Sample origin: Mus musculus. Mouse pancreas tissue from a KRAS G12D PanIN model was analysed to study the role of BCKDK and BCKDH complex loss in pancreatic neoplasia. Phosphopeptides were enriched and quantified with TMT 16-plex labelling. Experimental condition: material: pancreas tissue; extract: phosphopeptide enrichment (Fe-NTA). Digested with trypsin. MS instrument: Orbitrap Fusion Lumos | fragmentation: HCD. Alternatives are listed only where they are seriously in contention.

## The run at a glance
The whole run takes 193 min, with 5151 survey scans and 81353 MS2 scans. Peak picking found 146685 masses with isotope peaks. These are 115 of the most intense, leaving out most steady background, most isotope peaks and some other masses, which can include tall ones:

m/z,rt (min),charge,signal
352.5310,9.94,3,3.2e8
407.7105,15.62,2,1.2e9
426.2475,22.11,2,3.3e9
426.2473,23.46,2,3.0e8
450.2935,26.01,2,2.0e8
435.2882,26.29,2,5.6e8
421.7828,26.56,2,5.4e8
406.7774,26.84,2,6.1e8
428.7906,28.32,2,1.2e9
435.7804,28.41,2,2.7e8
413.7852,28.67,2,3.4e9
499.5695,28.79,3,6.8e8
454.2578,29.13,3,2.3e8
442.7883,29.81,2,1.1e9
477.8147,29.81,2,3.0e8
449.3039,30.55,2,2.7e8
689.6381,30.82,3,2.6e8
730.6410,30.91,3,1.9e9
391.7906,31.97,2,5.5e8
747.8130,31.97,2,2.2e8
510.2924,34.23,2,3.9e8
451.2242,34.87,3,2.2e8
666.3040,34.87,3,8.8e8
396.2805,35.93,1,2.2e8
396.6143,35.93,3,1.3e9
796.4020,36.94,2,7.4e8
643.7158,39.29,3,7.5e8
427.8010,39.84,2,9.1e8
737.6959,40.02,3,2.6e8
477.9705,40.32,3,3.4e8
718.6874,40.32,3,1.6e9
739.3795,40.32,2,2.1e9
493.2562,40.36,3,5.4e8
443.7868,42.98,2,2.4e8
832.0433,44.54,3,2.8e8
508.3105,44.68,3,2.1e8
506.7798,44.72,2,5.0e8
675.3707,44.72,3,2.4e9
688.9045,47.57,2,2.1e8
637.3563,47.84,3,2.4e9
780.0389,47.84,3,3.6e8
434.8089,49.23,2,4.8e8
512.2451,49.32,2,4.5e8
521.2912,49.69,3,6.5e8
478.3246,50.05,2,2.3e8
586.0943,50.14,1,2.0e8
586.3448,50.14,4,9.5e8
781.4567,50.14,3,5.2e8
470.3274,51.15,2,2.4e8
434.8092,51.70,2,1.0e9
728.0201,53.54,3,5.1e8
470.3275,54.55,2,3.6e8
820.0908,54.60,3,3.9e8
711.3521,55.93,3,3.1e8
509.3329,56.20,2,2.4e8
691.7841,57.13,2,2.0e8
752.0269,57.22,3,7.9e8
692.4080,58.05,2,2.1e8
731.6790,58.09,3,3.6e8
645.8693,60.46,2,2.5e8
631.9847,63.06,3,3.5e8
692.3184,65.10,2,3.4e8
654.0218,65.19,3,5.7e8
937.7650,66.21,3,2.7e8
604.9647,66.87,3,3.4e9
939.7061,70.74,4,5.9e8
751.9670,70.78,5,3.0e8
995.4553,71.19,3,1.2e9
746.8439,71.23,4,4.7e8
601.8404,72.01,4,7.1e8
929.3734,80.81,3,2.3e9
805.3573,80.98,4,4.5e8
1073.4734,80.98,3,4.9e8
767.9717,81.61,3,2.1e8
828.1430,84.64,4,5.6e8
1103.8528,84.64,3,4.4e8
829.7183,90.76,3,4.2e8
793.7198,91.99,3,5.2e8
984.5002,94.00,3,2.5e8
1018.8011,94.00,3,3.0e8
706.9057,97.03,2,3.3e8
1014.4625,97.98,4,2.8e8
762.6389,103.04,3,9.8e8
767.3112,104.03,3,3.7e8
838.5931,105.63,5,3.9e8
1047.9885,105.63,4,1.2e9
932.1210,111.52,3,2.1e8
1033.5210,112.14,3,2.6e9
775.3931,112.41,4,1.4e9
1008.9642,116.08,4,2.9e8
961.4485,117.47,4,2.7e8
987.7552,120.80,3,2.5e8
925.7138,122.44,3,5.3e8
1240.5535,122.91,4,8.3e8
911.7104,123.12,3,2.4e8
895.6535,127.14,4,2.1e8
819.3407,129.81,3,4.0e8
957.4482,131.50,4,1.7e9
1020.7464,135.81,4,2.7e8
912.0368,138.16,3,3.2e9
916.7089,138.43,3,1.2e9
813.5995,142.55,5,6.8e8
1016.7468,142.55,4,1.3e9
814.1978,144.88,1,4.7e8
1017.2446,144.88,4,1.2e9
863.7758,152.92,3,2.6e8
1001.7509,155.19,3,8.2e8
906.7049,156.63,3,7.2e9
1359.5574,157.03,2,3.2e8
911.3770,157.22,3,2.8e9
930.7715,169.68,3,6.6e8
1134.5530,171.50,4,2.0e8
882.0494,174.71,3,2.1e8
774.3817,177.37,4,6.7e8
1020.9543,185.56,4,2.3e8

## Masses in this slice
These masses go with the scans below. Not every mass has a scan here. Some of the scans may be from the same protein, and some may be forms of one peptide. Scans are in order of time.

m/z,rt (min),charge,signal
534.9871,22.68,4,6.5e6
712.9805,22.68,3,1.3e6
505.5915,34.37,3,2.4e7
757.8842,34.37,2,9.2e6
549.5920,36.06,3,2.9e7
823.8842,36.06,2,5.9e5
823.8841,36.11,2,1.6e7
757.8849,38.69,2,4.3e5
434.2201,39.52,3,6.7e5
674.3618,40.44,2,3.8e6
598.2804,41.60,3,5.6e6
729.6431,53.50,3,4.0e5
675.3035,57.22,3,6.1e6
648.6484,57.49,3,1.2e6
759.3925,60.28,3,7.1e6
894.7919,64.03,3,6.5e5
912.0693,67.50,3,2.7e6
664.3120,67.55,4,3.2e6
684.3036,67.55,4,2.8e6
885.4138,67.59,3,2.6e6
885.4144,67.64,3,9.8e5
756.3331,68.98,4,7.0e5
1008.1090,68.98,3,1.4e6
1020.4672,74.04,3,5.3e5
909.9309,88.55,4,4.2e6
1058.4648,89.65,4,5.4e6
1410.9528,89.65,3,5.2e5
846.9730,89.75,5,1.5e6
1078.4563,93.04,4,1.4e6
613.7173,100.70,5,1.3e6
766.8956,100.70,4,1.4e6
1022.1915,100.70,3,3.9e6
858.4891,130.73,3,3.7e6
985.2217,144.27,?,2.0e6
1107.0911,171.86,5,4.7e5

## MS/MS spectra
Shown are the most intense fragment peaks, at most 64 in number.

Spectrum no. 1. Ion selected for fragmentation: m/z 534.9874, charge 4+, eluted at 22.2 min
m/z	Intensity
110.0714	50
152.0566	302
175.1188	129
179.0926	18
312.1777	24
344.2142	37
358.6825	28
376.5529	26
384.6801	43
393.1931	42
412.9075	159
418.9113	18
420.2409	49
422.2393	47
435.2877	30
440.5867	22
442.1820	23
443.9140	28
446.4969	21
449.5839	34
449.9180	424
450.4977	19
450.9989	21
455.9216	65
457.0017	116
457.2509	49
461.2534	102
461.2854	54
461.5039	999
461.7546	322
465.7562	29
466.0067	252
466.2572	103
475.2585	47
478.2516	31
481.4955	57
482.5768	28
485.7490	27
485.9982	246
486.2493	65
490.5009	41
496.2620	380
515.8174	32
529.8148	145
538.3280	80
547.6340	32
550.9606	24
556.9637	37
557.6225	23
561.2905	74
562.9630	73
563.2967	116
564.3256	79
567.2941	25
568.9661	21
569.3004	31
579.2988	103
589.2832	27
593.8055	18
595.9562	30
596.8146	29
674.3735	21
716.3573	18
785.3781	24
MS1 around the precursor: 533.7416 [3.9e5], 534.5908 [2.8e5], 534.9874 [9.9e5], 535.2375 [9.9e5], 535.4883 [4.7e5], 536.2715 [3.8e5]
Ions assigned: y4 496.26, b4-H3PO4^2+ 529.81, y1 175.12, y5-H3PO4 579.30, b3-H3PO4^2+ 461.29, imm(H) 110.07, b1 420.24, y4-H2O 478.25, y6-H3PO4^2+ 358.68, y2 312.18, y7-H3PO4^2+ 442.18, y6-H3PO4 716.36
Peptide call: (+304.21)-DK(+304.21)S(+79.97)HS(+79.97)HT(+79.97)PSHR [0.98]

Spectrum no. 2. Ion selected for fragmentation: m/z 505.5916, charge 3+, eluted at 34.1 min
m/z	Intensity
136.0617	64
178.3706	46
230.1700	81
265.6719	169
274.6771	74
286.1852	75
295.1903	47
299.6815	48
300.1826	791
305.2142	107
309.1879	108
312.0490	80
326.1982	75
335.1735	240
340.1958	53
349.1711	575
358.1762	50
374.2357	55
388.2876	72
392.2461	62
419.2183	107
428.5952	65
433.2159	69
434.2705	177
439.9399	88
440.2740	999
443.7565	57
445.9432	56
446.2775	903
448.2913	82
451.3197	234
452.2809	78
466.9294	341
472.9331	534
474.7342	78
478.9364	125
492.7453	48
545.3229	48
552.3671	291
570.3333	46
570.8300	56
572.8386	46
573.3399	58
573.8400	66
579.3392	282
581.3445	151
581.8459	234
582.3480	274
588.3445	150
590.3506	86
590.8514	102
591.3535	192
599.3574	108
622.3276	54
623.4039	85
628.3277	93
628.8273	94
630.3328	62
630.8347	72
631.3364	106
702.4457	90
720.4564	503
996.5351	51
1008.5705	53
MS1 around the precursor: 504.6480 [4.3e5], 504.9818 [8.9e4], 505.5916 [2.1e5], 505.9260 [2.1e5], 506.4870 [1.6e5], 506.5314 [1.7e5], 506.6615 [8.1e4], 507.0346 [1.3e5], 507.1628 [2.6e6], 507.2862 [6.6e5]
Ions assigned: b3-H3PO4^2+ 349.17, precursor-H3PO4^3+ 472.93, y4 720.46, y2 552.37, y1 451.32, b2-H3PO4^2+ 265.67, cleaved tag 305.21, y4-H2O 702.45, y3 623.40, b5-H3PO4^2+ 433.22
Peptide call: (+304.21)-S(+79.97)RS(+79.97)PATK(+304.21) [0.99]

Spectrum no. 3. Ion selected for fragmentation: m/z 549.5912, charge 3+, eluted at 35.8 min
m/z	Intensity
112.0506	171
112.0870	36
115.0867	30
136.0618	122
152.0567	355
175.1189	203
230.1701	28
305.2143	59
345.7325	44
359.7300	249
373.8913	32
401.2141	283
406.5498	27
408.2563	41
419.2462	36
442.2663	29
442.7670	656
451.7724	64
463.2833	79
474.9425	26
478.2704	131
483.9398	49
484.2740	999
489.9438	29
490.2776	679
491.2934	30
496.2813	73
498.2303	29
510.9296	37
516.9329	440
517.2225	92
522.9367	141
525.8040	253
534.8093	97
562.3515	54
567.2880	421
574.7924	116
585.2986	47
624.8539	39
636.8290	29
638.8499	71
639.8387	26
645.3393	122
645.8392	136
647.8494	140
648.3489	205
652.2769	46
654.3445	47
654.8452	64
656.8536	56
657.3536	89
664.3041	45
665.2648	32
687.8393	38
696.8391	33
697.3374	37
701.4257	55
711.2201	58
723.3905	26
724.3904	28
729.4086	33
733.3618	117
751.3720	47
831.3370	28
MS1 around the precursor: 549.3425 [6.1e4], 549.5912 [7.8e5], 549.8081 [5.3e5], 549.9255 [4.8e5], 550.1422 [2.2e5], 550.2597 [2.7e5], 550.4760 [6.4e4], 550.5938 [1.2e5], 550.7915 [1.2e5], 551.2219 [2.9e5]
Ions assigned: b6-H3PO4^2+ 442.77, precursor-H3PO4^3+ 516.93, y5-H3PO4 567.29, y3 401.21, b4^2+ 359.73, y1 175.12, b8-H3PO4^2+ 574.79, b2 463.28, cleaved tag 305.21, b4-NH3 701.43, b3 562.35, b5^2+ 408.26, b10-H3PO4^2+ 687.84, imm(R-NH3) 112.09, y5 665.26, b7-H3PO4^2+ 491.29, y7-H3PO4 831.34
Peptide call: (+304.21)-SAVRPS(+79.97)PS(+79.97)PER [0.99]

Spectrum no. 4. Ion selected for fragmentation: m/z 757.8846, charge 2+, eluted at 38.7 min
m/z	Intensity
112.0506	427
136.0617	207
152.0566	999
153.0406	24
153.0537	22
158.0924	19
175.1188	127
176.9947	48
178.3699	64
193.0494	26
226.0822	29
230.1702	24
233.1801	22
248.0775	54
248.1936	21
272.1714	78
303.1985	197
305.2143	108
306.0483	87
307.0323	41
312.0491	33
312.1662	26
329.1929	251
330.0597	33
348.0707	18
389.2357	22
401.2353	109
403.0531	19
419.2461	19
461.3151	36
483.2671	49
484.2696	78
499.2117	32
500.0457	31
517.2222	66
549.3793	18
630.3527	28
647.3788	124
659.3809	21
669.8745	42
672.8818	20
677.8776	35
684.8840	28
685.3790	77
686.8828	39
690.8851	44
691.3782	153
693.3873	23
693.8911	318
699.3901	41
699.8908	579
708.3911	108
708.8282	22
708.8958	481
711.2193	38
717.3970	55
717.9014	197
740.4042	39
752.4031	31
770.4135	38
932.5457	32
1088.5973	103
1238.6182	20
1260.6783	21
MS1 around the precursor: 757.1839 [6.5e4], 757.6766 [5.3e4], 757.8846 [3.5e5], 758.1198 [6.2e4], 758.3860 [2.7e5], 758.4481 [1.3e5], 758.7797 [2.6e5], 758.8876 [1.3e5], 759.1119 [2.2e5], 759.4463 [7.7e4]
Ions assigned: precursor-H3PO4^2+ 708.90, y3 329.19, y1 175.12, b3 647.38, cleaved tag 305.21, b8-H3PO4 1088.60, y8-H3PO4 770.41, b1 461.32, b6 932.55, b3-NH3 630.35, y3-NH3 312.17, y1-NH3 158.09
Peptide call: (+304.21)-RADALTSS(+79.97)PGR [0.75] / (+304.21)-RADALTS(+79.97)SPGR [0.20]

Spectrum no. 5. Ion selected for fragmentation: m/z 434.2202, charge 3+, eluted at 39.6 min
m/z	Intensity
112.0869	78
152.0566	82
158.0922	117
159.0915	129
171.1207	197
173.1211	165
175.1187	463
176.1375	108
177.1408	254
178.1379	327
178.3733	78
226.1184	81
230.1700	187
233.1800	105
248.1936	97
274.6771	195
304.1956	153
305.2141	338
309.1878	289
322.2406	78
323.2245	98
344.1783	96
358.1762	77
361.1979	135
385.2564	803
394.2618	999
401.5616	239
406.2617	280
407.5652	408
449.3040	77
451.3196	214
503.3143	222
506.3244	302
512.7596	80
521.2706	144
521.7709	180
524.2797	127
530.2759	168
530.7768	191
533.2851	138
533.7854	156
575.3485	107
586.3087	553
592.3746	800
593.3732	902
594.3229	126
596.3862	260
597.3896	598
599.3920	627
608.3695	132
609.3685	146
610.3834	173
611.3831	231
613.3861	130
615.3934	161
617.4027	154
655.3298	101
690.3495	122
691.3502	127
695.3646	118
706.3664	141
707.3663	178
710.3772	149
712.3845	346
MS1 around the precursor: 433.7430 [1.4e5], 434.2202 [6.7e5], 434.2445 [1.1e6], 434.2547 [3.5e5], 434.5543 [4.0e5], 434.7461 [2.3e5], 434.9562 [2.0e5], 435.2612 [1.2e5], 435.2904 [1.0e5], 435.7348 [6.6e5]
Ions assigned: y4 586.31, y1 175.12, cleaved tag 305.21, b3-H3PO4^2+ 309.19, precursor-H3PO4^3+ 401.56, b2^2+ 274.68, y2 361.20, imm(W) 159.09, y1-NH3 158.09, y5-H3PO4 655.33, imm(R-NH3) 112.09, b3^2+ 358.18
Peptide call: (+304.21)-SRS(+79.97)PQWR [0.95]

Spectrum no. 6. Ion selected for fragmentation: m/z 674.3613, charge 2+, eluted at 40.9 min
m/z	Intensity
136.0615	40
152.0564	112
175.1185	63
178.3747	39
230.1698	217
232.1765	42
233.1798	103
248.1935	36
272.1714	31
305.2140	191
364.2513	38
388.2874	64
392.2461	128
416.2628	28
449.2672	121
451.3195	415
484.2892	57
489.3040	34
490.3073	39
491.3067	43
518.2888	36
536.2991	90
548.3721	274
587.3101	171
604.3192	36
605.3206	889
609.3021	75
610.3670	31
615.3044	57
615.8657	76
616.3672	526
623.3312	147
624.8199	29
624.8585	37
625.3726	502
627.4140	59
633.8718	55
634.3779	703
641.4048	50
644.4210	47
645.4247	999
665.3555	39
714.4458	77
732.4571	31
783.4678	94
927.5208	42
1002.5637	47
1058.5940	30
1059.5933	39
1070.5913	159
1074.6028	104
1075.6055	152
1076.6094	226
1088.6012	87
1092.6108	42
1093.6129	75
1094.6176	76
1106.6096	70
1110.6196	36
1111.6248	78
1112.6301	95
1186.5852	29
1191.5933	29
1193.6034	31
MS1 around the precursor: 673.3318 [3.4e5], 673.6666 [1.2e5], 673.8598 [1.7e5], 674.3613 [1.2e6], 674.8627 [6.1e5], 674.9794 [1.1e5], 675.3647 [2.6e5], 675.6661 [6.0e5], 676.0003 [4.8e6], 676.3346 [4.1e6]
Ions assigned: y3 645.42, b4-H3PO4 605.32, precursor-H3PO4^2+ 625.37, y1 451.32, y2 548.37, cleaved tag 305.21, b1 392.25, b2 449.27, b3 536.30, y4-H3PO4 714.45, y3-H2O 627.41, precursor-H2O^2+ 665.36, a1 364.25, b3-H2O 518.29
Peptide call: (+304.21)-SGSS(+79.97)PPK(+304.21) [0.98]

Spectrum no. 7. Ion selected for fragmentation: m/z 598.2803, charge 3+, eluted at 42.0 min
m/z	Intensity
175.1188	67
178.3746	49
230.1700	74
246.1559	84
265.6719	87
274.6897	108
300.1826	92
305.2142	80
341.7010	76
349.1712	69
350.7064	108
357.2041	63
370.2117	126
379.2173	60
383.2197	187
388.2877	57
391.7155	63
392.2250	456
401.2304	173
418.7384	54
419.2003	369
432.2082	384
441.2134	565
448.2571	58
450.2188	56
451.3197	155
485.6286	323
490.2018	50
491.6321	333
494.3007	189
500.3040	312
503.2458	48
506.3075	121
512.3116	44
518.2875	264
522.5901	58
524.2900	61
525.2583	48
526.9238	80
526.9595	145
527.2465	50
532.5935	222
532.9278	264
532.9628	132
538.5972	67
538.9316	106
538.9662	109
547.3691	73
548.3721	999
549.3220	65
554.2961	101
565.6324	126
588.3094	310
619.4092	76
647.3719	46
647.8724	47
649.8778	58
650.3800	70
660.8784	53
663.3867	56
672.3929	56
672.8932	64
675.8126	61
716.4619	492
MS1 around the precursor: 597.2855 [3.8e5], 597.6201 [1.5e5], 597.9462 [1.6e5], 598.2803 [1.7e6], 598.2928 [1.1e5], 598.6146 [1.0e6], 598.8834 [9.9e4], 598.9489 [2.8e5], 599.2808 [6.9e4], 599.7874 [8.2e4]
Ions assigned: y2 548.37, y8^3+ 441.21, y4 716.46, y1 451.32, y2^2+ 274.69, b2-H3PO4^2+ 265.67, cleaved tag 305.21, y3 619.41, b3-H3PO4^2+ 349.17, b5-H3PO4^2+ 490.20
Peptide call: (+304.21)-S(+79.97)RS(+79.97)TT(+79.97)PAPK(+304.21) [0.65] / (+304.21)-S(+79.97)RS(+79.97)T(+79.97)TPAPK(+304.21) [0.20] / (+304.21)-S(+79.97)RST(+79.97)T(+79.97)PAPK(+304.21) [0.10]

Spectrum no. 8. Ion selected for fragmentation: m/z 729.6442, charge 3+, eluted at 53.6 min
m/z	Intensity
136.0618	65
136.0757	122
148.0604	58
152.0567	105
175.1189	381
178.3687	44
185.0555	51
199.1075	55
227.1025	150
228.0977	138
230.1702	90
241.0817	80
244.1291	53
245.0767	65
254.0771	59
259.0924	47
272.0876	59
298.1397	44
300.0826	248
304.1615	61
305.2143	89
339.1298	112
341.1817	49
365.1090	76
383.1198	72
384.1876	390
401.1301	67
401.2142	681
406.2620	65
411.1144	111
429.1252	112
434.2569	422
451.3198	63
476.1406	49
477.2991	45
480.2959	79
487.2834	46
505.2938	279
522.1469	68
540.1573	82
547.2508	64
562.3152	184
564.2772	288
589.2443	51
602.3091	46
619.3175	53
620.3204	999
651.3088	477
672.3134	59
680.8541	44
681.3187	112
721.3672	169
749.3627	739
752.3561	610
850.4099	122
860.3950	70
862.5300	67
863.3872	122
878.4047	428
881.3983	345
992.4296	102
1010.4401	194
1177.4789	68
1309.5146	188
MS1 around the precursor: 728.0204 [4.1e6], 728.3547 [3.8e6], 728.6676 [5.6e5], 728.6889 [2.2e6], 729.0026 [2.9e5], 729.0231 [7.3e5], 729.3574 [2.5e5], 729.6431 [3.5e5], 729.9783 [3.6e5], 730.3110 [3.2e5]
Ions assigned: b3 620.32, b4 749.36, y3 401.21, y6 752.36, y5 651.31, b5 878.40, b1 434.26, y3-NH3 384.19, y1 175.12, y7 881.40, y4 564.28, b2 505.29, internal-DS(-18.01)D 300.08, y8 1010.44, y11 1309.51, a4 721.37, internal-PE 227.10, imm(Y) 136.08, y7-H2O 863.39, a5 850.41, internal-EDS(-18.01)D 429.13, y8-H2O 992.43, cleaved tag 305.21, internal-EE-H2O 241.08, b5-H2O 860.40, b8 1177.48, a1 406.26, internal-DE 245.08, y4-NH3 547.25, y2 304.16, internal-PE-CO 199.11, internal-DS(-18.01) 185.06, internal-EE 259.09, b3-H2O 602.31, b2-H2O 487.28, a2 477.30
Peptide call: (+304.21)-EADEEDS(-18.01)DEETSYPER [0.70] / (+304.21)-EADEED(-18.01)SDEETSYPER [0.10] / (+304.21)-EADEEDSD(-18.01)EETSYPER [0.10]

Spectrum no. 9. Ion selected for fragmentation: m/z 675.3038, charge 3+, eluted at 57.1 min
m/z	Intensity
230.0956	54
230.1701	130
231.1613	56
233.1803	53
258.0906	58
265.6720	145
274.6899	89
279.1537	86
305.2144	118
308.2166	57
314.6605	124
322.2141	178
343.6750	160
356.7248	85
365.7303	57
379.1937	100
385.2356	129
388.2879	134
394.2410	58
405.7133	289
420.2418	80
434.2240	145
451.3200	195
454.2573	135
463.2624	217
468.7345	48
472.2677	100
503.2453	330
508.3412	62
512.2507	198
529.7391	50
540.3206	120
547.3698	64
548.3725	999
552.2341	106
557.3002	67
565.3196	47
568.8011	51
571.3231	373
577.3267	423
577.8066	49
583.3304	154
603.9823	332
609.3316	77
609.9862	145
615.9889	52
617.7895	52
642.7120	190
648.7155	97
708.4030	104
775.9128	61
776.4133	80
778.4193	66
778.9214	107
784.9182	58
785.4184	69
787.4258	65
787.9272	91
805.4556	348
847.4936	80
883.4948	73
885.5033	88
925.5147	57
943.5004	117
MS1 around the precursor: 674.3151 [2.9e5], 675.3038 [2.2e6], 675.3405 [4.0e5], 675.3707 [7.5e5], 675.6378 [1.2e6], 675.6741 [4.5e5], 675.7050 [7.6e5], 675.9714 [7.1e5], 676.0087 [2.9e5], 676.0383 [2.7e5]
Ions assigned: y2 548.37, y4 805.46, b4-H3PO4^2+ 405.71, y1 451.32, b3-H3PO4^2+ 322.21, b2-H3PO4^2+ 265.67, b5-H3PO4^2+ 434.22, b2^2+ 314.66, cleaved tag 305.21, y3 708.40, y2^2+ 274.69, b1^2+ 231.16
Peptide call: (+304.21)-RS(+79.97)LS(+79.97)GSS(+79.97)PC(+57.02)PK(+304.21) [0.60] / (+304.21)-RS(+79.97)LSGS(+79.97)S(+79.97)PC(+57.02)PK(+304.21) [0.20] / (+304.21)-RS(+79.97)LS(+79.97)GS(+79.97)SPC(+57.02)PK(+304.21) [0.15]

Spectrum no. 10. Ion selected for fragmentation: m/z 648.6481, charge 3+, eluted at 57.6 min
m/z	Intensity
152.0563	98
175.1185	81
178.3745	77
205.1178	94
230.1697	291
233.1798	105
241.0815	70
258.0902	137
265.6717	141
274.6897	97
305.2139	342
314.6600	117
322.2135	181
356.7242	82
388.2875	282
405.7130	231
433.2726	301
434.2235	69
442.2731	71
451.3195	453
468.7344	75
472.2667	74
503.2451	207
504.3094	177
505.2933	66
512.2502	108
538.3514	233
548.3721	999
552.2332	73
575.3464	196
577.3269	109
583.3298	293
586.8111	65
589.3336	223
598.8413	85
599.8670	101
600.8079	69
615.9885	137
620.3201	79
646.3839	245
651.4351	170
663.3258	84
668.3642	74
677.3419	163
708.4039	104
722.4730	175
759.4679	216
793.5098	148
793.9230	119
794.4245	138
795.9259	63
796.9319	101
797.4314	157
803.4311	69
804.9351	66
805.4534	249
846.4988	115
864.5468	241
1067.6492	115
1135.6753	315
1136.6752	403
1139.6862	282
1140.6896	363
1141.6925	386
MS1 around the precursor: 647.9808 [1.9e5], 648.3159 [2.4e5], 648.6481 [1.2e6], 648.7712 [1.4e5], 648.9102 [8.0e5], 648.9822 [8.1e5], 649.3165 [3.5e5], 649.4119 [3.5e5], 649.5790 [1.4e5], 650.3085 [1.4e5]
Ions assigned: y2 548.37, y1 451.32, cleaved tag 305.21, y4 805.45, b4-H3PO4^2+ 405.71, b3-H3PO4^2+ 322.21, b2-H3PO4^2+ 265.67, precursor-H3PO4^3+ 615.99, b2^2+ 314.66, y3 708.40, y2^2+ 274.69, b5-H3PO4^2+ 434.22
Peptide call: (+304.21)-RS(+79.97)LS(+79.97)GSSPC(+57.02)PK(+304.21) [0.98]
Further peaks fit a co-eluting peptide: (+304.21)-QAAALSK(+304.21)/2 at m/z 648.91, with b2 504.31, y2 538.35, b3 575.35, b4 646.38, y3 651.44, y4 722.47, b5 759.47, y5 793.51, b6 846.50, y6 864.55

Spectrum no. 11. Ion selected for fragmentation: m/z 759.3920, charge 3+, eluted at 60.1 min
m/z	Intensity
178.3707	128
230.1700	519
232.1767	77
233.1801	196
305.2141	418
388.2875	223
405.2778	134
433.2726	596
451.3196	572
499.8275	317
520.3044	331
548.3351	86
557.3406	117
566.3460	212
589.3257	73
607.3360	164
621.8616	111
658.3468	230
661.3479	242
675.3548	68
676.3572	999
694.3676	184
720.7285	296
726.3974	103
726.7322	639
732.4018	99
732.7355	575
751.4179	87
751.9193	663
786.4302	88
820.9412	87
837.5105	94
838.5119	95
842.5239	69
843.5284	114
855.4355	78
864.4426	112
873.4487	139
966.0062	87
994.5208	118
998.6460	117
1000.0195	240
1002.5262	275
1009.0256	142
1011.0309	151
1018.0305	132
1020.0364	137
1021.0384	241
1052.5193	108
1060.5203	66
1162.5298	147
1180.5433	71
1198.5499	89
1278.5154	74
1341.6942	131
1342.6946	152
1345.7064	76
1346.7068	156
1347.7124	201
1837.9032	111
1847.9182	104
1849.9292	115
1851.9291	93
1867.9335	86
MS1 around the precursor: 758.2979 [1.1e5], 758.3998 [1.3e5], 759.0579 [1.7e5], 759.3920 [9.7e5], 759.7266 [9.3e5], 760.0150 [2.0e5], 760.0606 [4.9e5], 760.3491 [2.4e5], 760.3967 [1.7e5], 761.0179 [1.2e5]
Ions assigned: b4-H3PO4 676.36, y7^2+ 751.92, precursor-H3PO4^3+ 726.73, b1 433.27, y1 451.32, cleaved tag 305.21, b2 520.30, y3^2+ 499.83, y2 566.35, b3 607.34, a1 405.28, y3 998.65, y4^2+ 557.34, b10-H3PO4^2+ 864.44, y5^2+ 621.86, internal-PYEDK(+304.21)D 1052.52, y8-H3PO4^2+ 786.43, y2-H2O 548.34, b8 1278.52, b3-H2O 589.33, b8-H3PO4 1180.54
Peptide call: (+304.21)-QSSS(+79.97)PYEDK(+304.21)DK(+304.21) [0.99]

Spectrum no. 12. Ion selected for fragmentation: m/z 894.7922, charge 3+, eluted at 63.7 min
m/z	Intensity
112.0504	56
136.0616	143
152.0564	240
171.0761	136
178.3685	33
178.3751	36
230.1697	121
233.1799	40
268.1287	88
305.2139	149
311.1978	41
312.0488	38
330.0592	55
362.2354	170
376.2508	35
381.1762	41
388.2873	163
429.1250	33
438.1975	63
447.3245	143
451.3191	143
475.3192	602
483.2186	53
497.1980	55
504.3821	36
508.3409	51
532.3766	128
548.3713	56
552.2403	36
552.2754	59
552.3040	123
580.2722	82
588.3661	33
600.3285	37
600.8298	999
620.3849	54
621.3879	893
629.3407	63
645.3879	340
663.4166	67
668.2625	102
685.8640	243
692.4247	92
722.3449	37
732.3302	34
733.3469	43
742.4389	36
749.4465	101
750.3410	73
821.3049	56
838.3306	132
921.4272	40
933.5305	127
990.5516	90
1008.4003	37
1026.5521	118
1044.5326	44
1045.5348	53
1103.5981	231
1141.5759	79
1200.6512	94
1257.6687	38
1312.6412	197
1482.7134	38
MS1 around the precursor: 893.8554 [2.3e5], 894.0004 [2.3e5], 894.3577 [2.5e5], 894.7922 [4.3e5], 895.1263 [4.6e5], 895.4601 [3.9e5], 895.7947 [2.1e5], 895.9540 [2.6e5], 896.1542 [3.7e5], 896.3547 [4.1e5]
Ions assigned: y7^2+ 600.83, y6 1103.60, b9 1312.64, y1 451.32, y6^2+ 552.30, y7 1200.65, y8^2+ 629.34, y8 1257.67, b11 1482.71
Peptide call: (+304.21)-M(+15.99)DSSNLAIC(+57.02)IGPNMLT(+79.97)LK(+304.21) [0.80]

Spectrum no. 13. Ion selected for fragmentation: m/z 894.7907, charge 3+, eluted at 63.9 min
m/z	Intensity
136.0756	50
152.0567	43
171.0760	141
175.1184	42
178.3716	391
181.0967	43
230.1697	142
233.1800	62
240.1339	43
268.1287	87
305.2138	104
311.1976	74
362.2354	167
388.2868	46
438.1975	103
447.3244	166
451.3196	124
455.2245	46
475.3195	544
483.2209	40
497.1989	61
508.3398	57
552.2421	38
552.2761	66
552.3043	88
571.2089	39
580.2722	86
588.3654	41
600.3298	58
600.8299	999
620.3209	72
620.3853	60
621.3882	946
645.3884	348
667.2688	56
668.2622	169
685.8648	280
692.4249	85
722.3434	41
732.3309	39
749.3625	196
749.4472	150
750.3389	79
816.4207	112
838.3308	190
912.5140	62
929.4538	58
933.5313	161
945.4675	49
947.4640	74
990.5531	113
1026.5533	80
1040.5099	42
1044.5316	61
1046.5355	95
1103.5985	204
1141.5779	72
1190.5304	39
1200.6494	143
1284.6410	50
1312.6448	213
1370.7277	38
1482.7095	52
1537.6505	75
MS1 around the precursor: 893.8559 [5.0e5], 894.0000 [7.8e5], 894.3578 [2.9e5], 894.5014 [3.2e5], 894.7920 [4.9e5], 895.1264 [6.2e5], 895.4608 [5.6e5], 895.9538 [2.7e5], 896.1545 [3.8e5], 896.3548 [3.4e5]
Ions assigned: y7^2+ 600.83, y9^2+ 685.86, b9 1312.64, y6 1103.60, y7 1200.65, y1 451.32, y6^2+ 552.30, y8-H2O^2+ 620.32, b11 1482.71, a9 1284.64, y9 1370.73
Peptide call: (+304.21)-M(+15.99)DSSNLAIC(+57.02)IGPNMLT(+79.97)LK(+304.21) [0.60]

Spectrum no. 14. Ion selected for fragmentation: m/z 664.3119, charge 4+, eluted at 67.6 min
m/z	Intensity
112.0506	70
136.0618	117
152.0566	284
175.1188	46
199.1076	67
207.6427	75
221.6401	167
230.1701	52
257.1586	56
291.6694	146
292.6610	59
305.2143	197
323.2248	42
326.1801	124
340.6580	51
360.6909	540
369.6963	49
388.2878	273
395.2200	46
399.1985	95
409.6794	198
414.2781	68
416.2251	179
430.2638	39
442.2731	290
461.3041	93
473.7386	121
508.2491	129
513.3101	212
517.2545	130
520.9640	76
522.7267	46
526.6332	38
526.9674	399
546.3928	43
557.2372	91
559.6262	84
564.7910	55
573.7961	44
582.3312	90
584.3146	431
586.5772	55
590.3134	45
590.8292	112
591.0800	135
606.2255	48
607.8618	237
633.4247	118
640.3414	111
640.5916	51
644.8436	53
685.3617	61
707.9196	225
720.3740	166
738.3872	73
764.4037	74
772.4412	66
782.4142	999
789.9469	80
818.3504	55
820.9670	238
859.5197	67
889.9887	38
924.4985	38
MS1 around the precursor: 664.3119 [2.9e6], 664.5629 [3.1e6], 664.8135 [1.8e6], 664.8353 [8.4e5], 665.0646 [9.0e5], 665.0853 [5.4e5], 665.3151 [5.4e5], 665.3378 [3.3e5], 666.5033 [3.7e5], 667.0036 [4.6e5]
Ions assigned: y8 782.41, y6 584.31, b1 442.27, y13^2+ 820.97, y9^2+ 607.86, y11^2+ 707.92, b2 513.31, cleaved tag 305.21, y4 416.23, b1^2+ 221.64, b3-H3PO4^2+ 291.67, internal-SLK(+304.21) 633.42, y4-NH3 399.20, b3-H3PO4 582.33, y8-H2O 764.40, a1 414.28, internal-PT 199.11, internal-PESLK(+304.21) 859.52, y12^2+ 772.44, y7 685.36, y6^2+ 292.66, b2^2+ 257.16, b3^2+ 340.66, y1 175.12, internal-LK(+304.21) 546.39
Peptide call: (+304.21)-HAS(+79.97)S(+79.97)S(+79.97)PESLK(+304.21)PTPAPGSR [0.99]

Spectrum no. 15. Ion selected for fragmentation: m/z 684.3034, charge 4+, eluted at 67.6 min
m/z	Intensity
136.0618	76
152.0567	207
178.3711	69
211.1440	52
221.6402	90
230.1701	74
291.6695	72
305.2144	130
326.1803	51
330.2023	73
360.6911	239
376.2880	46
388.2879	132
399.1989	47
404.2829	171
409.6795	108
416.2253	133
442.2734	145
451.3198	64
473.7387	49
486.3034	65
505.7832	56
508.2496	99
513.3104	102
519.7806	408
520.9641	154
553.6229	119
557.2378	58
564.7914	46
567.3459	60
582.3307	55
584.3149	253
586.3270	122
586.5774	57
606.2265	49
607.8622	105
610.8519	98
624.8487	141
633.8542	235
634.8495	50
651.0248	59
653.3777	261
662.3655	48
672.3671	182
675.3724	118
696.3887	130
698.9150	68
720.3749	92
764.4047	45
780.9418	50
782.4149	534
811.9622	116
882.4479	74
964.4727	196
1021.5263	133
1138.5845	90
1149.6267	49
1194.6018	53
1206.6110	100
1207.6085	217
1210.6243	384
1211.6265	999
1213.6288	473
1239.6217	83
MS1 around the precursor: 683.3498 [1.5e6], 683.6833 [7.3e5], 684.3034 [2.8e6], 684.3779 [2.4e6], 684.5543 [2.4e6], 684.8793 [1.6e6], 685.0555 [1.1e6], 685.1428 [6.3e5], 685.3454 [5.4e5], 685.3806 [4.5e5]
Relative to scan 14, the neutral mass is about 79.97 Da heavier. Recurring here: that scan's b1, b1^2+, b2, y4, y6, y8 and y9^2+.
Ions assigned: y8 782.41, y6 584.31, b1 442.27, y4 416.23, cleaved tag 305.21, y13-H3PO4^2+ 811.96, y9^2+ 607.86, b2 513.31, b1^2+ 221.64, b3-H3PO4^2+ 291.67, y11-H3PO4^2+ 698.92, b3-H3PO4 582.33, y4-NH3 399.20, y8-H2O 764.40
Peptide call: (+304.21)-HAS(+79.97)S(+79.97)S(+79.97)PES(+79.97)LK(+304.21)PTPAPGSR [0.99]

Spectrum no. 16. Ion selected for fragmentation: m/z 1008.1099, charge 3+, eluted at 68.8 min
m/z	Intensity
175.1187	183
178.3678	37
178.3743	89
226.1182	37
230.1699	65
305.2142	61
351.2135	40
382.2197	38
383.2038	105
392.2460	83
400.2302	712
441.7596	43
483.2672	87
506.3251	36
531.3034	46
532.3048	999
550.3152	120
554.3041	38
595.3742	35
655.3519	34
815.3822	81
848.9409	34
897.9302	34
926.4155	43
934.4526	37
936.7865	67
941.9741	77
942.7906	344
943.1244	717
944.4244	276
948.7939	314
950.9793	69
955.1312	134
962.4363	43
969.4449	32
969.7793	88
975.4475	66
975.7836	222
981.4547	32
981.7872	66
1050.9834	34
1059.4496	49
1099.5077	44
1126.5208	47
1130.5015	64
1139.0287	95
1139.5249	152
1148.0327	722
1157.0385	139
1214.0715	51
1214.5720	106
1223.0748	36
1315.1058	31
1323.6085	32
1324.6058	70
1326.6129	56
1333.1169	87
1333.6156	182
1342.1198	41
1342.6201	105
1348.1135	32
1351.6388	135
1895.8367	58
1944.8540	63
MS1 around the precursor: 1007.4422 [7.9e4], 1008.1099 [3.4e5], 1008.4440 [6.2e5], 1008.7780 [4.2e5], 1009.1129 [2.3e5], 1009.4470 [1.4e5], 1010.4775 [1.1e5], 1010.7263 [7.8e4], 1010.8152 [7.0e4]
Ions assigned: b3-H3PO4 532.30, y21-H3PO4^2+ 1148.03, y3 400.23, y8-H3PO4 944.42, precursor-H3PO4^3+ iso1 975.78, y1 175.12, y3-NH3 383.20, y4-H3PO4 483.27, b1 392.25, y7-H3PO4 815.38, b16-H3PO4^2+ 941.97, precursor-H3PO4^3+ 975.45, y10-H3PO4 1130.50, y18-H3PO4 1944.85, cleaved tag 305.21, y9-H3PO4 1059.45, y20-H3PO4^2+ 1099.51, b6-H3PO4^2+ 441.76, internal-PPR 351.21, y5-H3PO4 554.30, y3-H2O 382.22, internal-PQ 226.12, b14^2+ 897.93, y6-H3PO4 655.35, y19-H3PO4^2+ 1050.98, b14-H3PO4^2+ 848.94
Peptide call: (+304.21)-SGT(+79.97)PPRPGSVTNMQADEC(+57.02)TAT(+79.97)PQR [0.95]

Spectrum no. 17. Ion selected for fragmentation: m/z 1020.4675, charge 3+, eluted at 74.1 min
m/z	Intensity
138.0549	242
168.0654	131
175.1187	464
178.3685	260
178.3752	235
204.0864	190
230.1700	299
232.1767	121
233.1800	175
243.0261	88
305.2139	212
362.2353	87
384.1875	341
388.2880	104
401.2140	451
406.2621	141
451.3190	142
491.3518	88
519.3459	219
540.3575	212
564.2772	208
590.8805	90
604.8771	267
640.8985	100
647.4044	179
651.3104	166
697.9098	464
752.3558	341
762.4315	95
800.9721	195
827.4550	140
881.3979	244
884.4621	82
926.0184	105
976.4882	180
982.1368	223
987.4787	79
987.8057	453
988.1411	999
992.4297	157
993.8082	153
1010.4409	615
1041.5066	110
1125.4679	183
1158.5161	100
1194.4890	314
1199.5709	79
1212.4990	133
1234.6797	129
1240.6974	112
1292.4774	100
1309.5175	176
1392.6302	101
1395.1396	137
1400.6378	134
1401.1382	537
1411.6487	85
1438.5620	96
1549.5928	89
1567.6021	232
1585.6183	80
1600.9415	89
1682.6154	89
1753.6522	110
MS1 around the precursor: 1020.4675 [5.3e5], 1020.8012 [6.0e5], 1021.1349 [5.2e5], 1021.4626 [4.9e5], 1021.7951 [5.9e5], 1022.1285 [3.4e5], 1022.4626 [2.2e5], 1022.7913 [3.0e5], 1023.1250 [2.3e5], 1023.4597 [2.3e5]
Ions assigned: precursor-H3PO4^3+ iso1 988.14, y8 1010.44, y1 175.12, b7^2+ 697.91, precursor-H3PO4^3+ 987.81, y3 401.21, y3-NH3 384.19, y6 752.36, y10-H3PO4 1194.49, b5^2+ 604.88, y7 881.40, y13-H3PO4 1567.60, b2 519.35, cleaved tag 305.21, b4^2+ 540.36, y4 564.28, y9 1125.47, b12-H3PO4^2+ 976.49, b3 647.40, y11-H3PO4 1309.52, y5 651.31, y8-H2O 992.43, b1 406.26, y15-H3PO4 1753.65, y10 1292.48, y12-H3PO4 1438.56, b8^2+ 762.43, y14-H3PO4 1682.62, a2 491.35, b10^2+ 884.46, b16-H3PO4^2+ 1199.57
Peptide call: (+304.21)-TLQK(+304.21)EADEEDS(+79.97)DEETSYPER [0.99]

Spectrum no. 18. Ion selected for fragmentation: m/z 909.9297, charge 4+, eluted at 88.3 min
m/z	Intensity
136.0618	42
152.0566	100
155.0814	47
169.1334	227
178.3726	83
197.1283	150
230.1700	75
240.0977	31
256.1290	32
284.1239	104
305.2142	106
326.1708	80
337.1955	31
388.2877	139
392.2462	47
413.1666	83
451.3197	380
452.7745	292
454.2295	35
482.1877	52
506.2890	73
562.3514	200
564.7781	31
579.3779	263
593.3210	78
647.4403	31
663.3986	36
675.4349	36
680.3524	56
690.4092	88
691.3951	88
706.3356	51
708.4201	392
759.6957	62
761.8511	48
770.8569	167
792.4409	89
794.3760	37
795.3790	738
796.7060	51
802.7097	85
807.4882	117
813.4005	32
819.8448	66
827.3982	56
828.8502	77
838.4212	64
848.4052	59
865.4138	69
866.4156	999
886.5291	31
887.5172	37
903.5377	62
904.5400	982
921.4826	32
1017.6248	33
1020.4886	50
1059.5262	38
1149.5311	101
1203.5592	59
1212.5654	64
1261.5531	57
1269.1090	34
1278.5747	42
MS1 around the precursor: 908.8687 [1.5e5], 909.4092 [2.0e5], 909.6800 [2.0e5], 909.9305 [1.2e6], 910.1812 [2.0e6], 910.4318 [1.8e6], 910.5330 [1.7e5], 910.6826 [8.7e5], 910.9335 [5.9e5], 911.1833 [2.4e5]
Ions assigned: b6 866.42, y5 904.54, b5 795.38, y3 708.42, y1 451.32, y5^2+ 452.77, y2 579.38, internal-PV-CO 169.13, y2-NH3 562.35, internal-PV 197.13, y4 807.49, cleaved tag 305.21, internal-DAP 284.12, b9 1149.53, internal-ETEK(+304.21) 792.44, y3-H2O 690.41, y3-NH3 691.40, internal-PGEE 413.17, internal-PVE 326.17, b3 593.32, b2 506.29, a6 838.42, b6-H2O 848.41, b10-NH3 1261.55, b4 680.35, b8 1020.49, y21^4+ 761.85, internal-PG 155.08, b1 392.25, b10 1278.57, y5-NH3 887.52, internal-TEK(+304.21) 663.40, internal-K(+304.21)EI 675.43, internal-PVEQ 454.23, y6 1017.62, y5-H2O 886.53
Peptide call: (+304.21)-SNSSDAPGEES(+79.97)S(+79.97)SETEK(+304.21)EIPVEQK(+304.21) [0.25] / (+304.21)-SNSSDAPGEESS(+79.97)S(+79.97)ETEK(+304.21)EIPVEQK(+304.21) [0.25] / (+304.21)-SNSSDAPGEES(+79.97)SS(+79.97)ETEK(+304.21)EIPVEQK(+304.21) [0.20] / (+304.21)-SNSSDAPGEESS(+79.97)SET(+79.97)EK(+304.21)EIPVEQK(+304.21) [0.10]

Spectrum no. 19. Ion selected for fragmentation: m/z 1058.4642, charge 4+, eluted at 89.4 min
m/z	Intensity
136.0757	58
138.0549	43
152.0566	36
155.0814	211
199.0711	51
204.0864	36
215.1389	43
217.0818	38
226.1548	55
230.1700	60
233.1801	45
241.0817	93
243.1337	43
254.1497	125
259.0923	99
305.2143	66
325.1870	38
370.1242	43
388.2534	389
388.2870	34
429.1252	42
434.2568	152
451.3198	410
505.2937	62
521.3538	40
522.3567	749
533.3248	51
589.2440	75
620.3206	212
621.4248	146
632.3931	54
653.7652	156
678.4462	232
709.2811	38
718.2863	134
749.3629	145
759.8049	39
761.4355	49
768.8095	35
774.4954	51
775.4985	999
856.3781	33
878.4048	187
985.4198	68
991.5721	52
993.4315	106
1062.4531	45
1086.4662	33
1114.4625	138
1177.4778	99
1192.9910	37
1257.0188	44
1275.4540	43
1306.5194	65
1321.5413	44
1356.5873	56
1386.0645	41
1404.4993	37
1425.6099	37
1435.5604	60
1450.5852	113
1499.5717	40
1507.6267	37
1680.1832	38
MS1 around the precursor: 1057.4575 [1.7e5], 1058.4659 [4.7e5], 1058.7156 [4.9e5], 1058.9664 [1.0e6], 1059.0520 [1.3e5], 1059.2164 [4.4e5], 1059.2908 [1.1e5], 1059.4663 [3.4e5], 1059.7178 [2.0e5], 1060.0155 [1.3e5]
Ions assigned: y5 775.50, y2 522.36, y1 451.32, y5^2+ 388.25, y4 678.45, b3 620.32, internal-PG 155.08, b5 878.40, b1 434.26, y3 621.42, b4 749.36, internal-PGV 254.15, b22-H3PO4^2+ 1450.59, b6 993.43, internal-EE 259.09, internal-EE-H2O 241.08, cleaved tag 305.21, b9-H3PO4 1306.52, b2 505.29, b10-H3PO4 1435.56, imm(Y) 136.08, y7 991.57, internal-SE-H2O 199.07, b7-H3PO4 1062.45, b20-H3PO4^2+ 1321.54, b19-H3PO4^2+ 1257.02, internal-EL 243.13, internal-EL-CO 215.14, b8 1275.45, b21-H3PO4^2+ 1386.06, b22^2+ 1499.57, internal-SE 217.08, internal-PGVA 325.19, b9 1404.50, b18-H3PO4^2+ 1192.99
Peptide call: (+304.21)-EADEEDS(+79.97)DEETSYPERSEQEEELESEPGVAK(+304.21) [0.99]

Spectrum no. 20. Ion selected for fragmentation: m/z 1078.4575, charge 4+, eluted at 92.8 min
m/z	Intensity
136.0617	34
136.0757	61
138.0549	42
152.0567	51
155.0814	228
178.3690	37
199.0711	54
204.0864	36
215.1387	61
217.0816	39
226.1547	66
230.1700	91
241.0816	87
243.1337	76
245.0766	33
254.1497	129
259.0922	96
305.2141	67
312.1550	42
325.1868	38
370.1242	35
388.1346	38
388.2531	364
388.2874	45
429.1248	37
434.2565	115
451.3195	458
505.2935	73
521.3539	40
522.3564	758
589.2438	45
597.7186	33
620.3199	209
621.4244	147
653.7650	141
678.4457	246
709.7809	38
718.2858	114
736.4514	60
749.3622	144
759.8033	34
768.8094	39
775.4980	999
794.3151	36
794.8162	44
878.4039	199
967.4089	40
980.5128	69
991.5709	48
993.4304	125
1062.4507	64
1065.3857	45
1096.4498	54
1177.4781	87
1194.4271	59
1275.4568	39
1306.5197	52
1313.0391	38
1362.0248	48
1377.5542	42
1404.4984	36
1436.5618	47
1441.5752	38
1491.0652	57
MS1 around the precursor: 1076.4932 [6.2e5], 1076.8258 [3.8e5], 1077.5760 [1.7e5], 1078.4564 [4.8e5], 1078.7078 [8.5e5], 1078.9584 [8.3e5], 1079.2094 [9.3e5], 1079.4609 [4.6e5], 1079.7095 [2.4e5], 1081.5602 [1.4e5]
Ions assigned: y5 775.50, y2 522.36, y1 451.32, y5^2+ 388.25, y4 678.45, internal-PG 155.08, b3 620.32, b5 878.40, y3 621.42, b4 749.36, internal-PGV 254.15, b6 993.43, b1 434.26, internal-EE 259.09, internal-EE-H2O 241.08, b8-H3PO4 1177.48, internal-EL 243.13, b2 505.29, cleaved tag 305.21, b7-H3PO4 1062.45, internal-EL-CO 215.14, imm(Y) 136.08, internal-ES-H2O 199.07, b9-H3PO4 1306.52, y7 991.57, b8 1275.46, internal-ES 217.08, internal-PGVA 325.19, internal-EEE 388.13, b9 1404.50, internal-EEE-H2O 370.12, internal-DE 245.08
Peptide call: (+304.21)-EADEEDS(+79.97)DEETSYPERS(+79.97)EQEEELESEPGVAK(+304.21) [0.40] / (+304.21)-EADEEDS(+79.97)DEETS(+79.97)YPERSEQEEELESEPGVAK(+304.21) [0.30] / (+304.21)-EADEEDS(+79.97)DEETSY(+79.97)PERSEQEEELESEPGVAK(+304.21) [0.20] / (+304.21)-EADEEDS(+79.97)DEET(+79.97)SYPERSEQEEELESEPGVAK(+304.21) [0.05]

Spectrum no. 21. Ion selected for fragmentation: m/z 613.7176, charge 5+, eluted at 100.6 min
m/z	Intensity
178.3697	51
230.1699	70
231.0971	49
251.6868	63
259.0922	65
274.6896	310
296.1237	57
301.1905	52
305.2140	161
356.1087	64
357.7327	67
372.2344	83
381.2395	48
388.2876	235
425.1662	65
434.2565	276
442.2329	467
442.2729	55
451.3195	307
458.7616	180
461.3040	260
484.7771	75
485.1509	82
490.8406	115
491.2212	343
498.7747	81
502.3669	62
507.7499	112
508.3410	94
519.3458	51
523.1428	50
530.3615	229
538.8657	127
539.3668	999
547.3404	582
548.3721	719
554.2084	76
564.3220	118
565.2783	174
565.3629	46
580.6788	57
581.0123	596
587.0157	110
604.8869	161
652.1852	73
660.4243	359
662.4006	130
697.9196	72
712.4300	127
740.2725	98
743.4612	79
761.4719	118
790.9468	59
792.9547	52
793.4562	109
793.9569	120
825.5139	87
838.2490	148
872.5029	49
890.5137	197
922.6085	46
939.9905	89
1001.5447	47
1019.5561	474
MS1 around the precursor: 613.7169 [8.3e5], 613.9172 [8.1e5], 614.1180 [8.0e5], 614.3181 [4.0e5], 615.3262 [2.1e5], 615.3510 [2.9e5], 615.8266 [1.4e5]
Ions assigned: y4^2+ 539.37, y2 548.37, b2 547.34, b6 1019.56, b3 660.42, y2^2+ 274.69, y1 451.32, b1 434.26, y2-H2O 530.36, b5 890.51, cleaved tag 305.21, y5^2+ 604.89, y6^2+ 662.40, b4 761.47, y3^2+ 490.84, b4-H2O 743.46, internal-PS(+79.97)EEE 652.19, y7^2+ 697.92, internal-EE 259.09, a2 519.35, internal-EEPS(+79.97) 523.14, b5-H2O 872.50, internal-TE 231.10, b6-H2O 1001.54
Peptide call: (+304.21)-EIITEEPS(+79.97)EEEADMPK(+304.21)PK(+304.21) [0.99]

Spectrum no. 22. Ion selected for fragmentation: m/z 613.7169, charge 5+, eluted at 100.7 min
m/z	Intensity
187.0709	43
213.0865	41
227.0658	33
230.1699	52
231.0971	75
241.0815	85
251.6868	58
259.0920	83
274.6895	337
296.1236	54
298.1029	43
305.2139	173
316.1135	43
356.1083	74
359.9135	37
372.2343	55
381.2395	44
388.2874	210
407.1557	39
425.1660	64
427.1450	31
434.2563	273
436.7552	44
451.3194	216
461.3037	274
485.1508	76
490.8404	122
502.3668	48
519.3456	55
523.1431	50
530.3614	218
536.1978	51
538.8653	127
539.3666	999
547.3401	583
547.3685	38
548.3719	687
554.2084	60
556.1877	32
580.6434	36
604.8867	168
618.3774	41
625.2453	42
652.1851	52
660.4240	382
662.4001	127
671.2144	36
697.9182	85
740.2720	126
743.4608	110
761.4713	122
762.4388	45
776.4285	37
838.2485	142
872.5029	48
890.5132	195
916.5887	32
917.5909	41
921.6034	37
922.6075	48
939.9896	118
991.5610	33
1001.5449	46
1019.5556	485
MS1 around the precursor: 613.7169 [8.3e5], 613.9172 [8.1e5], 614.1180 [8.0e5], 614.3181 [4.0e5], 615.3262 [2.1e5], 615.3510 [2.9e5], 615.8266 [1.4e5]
The same precursor as scan 21 and at about the same time. Shared peaks include that scan's y1, y2, y2^2+, y3^2+, y4^2+, y5^2+, y6^2+ and y7^2+.
Ions assigned: y4^2+ 539.37, y2 548.37, b2 547.34, b6 1019.56, b3 660.42, y2^2+ 274.69, b1 434.26, y2-H2O 530.36, y1 451.32, b5 890.51, cleaved tag 305.21, y5^2+ 604.89, y6^2+ 662.40, b4 761.47, y3^2+ 490.84, b4-H2O 743.46, internal-EE-H2O 241.08, y7^2+ 697.92, internal-EE 259.09, internal-TE 231.10, a2 519.35, internal-PS(+79.97)EEE 652.19, internal-EEPS(+79.97) 523.14, b5-H2O 872.50, b6-H2O 1001.54, y8^2+ 762.44, internal-EAD-H2O 298.10, internal-EAD 316.11, internal-AD 187.07, internal-TE-H2O 213.09, internal-DMPK(+304.21) 776.43, y4^3+ 359.91, a6 991.56
Peptide call: (+304.21)-EIITEEPS(+79.97)EEEADMPK(+304.21)PK(+304.21) [0.99]

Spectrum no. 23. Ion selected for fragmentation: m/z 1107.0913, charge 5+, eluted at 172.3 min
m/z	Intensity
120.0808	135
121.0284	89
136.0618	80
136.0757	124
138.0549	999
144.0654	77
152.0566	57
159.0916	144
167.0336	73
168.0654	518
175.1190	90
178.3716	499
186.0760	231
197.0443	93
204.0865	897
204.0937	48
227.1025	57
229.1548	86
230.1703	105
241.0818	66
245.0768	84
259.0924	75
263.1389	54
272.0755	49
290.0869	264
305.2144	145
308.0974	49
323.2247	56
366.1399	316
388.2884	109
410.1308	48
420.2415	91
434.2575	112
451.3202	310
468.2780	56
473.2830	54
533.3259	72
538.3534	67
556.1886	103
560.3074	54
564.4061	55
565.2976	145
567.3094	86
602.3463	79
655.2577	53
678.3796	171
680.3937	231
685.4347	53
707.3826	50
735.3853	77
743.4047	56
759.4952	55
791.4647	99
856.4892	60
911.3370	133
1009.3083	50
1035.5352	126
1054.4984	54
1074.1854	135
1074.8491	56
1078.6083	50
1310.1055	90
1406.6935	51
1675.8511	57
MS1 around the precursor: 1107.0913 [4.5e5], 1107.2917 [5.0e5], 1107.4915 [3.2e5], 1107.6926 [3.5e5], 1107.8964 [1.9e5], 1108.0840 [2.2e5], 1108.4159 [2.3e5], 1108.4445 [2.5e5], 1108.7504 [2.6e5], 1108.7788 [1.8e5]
Ions assigned: -
Peptide call: none found

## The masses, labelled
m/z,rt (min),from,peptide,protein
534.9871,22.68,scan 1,(+304.21)-DK(+304.21)S(+79.97)HS(+79.97)HT(+79.97)PSHR,Srrm2
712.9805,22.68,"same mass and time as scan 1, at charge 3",(+304.21)-DK(+304.21)S(+79.97)HS(+79.97)HT(+79.97)PSHR,Srrm2
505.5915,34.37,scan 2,(+304.21)-S(+79.97)RS(+79.97)PATK(+304.21),Srrm2
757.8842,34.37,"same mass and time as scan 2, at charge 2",(+304.21)-S(+79.97)RS(+79.97)PATK(+304.21),Srrm2
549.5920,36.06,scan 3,(+304.21)-SAVRPS(+79.97)PS(+79.97)PER,Srrm2
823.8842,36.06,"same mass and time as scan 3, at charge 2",(+304.21)-SAVRPS(+79.97)PS(+79.97)PER,Srrm2
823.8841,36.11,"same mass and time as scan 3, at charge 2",(+304.21)-SAVRPS(+79.97)PS(+79.97)PER,Srrm2
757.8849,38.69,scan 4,(+304.21)-RADALTSS(+79.97)PGR (site uncertain),Mcm2
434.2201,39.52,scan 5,(+304.21)-SRS(+79.97)PQWR,Srrm2
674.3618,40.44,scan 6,(+304.21)-SGSS(+79.97)PPK(+304.21),Srrm2
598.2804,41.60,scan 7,(+304.21)-S(+79.97)RS(+79.97)TT(+79.97)PAPK(+304.21) (site uncertain),Srrm2
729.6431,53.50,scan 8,(+304.21)-EADEEDS(-18.01)DEETSYPER (site uncertain),Mtres1
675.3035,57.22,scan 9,(+304.21)-RS(+79.97)LS(+79.97)GSS(+79.97)PC(+57.02)PK(+304.21) (site uncertain),Srrm2
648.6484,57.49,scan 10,(+304.21)-RS(+79.97)LS(+79.97)GSSPC(+57.02)PK(+304.21),Srrm2
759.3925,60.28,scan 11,(+304.21)-QSSS(+79.97)PYEDK(+304.21)DK(+304.21),Srrm2
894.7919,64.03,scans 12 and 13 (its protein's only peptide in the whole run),(+304.21)-M(+15.99)DSSNLAIC(+57.02)IGPNMLT(+79.97)LK(+304.21) (uncertain),"Tagap, if the peptide is right (rests on one peptide)"
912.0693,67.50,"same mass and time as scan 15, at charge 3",(+304.21)-HAS(+79.97)S(+79.97)S(+79.97)PES(+79.97)LK(+304.21)PTPAPGSR,Srrm2
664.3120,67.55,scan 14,(+304.21)-HAS(+79.97)S(+79.97)S(+79.97)PESLK(+304.21)PTPAPGSR,Srrm2
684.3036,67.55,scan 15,(+304.21)-HAS(+79.97)S(+79.97)S(+79.97)PES(+79.97)LK(+304.21)PTPAPGSR,Srrm2
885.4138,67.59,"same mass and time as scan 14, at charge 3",(+304.21)-HAS(+79.97)S(+79.97)S(+79.97)PESLK(+304.21)PTPAPGSR,Srrm2
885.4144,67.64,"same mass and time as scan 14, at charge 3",(+304.21)-HAS(+79.97)S(+79.97)S(+79.97)PESLK(+304.21)PTPAPGSR,Srrm2
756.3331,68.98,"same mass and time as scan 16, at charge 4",(+304.21)-SGT(+79.97)PPRPGSVTNMQADEC(+57.02)TAT(+79.97)PQR,Srrm2
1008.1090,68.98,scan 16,(+304.21)-SGT(+79.97)PPRPGSVTNMQADEC(+57.02)TAT(+79.97)PQR,Srrm2
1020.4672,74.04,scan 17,(+304.21)-TLQK(+304.21)EADEEDS(+79.97)DEETSYPER,Mtres1
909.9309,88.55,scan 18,(+304.21)-SNSSDAPGEES(+79.97)S(+79.97)SETEK(+304.21)EIPVEQK(+304.21) (only a guess),"Ddx21, if the peptide is right"
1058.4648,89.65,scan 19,(+304.21)-EADEEDS(+79.97)DEETSYPERSEQEEELESEPGVAK(+304.21),Mtres1
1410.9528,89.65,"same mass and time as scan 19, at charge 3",(+304.21)-EADEEDS(+79.97)DEETSYPERSEQEEELESEPGVAK(+304.21),Mtres1
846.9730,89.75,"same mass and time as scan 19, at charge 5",(+304.21)-EADEEDS(+79.97)DEETSYPERSEQEEELESEPGVAK(+304.21),Mtres1
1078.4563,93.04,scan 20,(+304.21)-EADEEDS(+79.97)DEETSYPERS(+79.97)EQEEELESEPGVAK(+304.21) (site uncertain),Mtres1
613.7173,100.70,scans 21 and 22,(+304.21)-EIITEEPS(+79.97)EEEADMPK(+304.21)PK(+304.21),Ddx21
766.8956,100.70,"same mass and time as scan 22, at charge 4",(+304.21)-EIITEEPS(+79.97)EEEADMPK(+304.21)PK(+304.21),Ddx21
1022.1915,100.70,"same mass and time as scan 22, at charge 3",(+304.21)-EIITEEPS(+79.97)EEEADMPK(+304.21)PK(+304.21),Ddx21
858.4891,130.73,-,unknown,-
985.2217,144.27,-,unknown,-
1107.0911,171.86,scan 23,unknown,-

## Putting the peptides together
- Scans 1, 2, 3, 5, 6, 7, 9, 10, 11, 14, 15 and 16: 10 peptides of Serine/arginine repetitive matrix protein 2 (Srrm2, Q8BTI8). These scans cover residues 248-256, 330-340, 344-354, 431-448, 468-478, 482-488, 505-511, 772-782, 794-800 and 821-844 of its 2703 residues.
- Scans 8, 17, 19 and 20: 3 peptides of Mitochondrial transcription rescue factor 1 (Mtres1, Q9CQF4). These scans cover residues 96-130 of its 240 residues.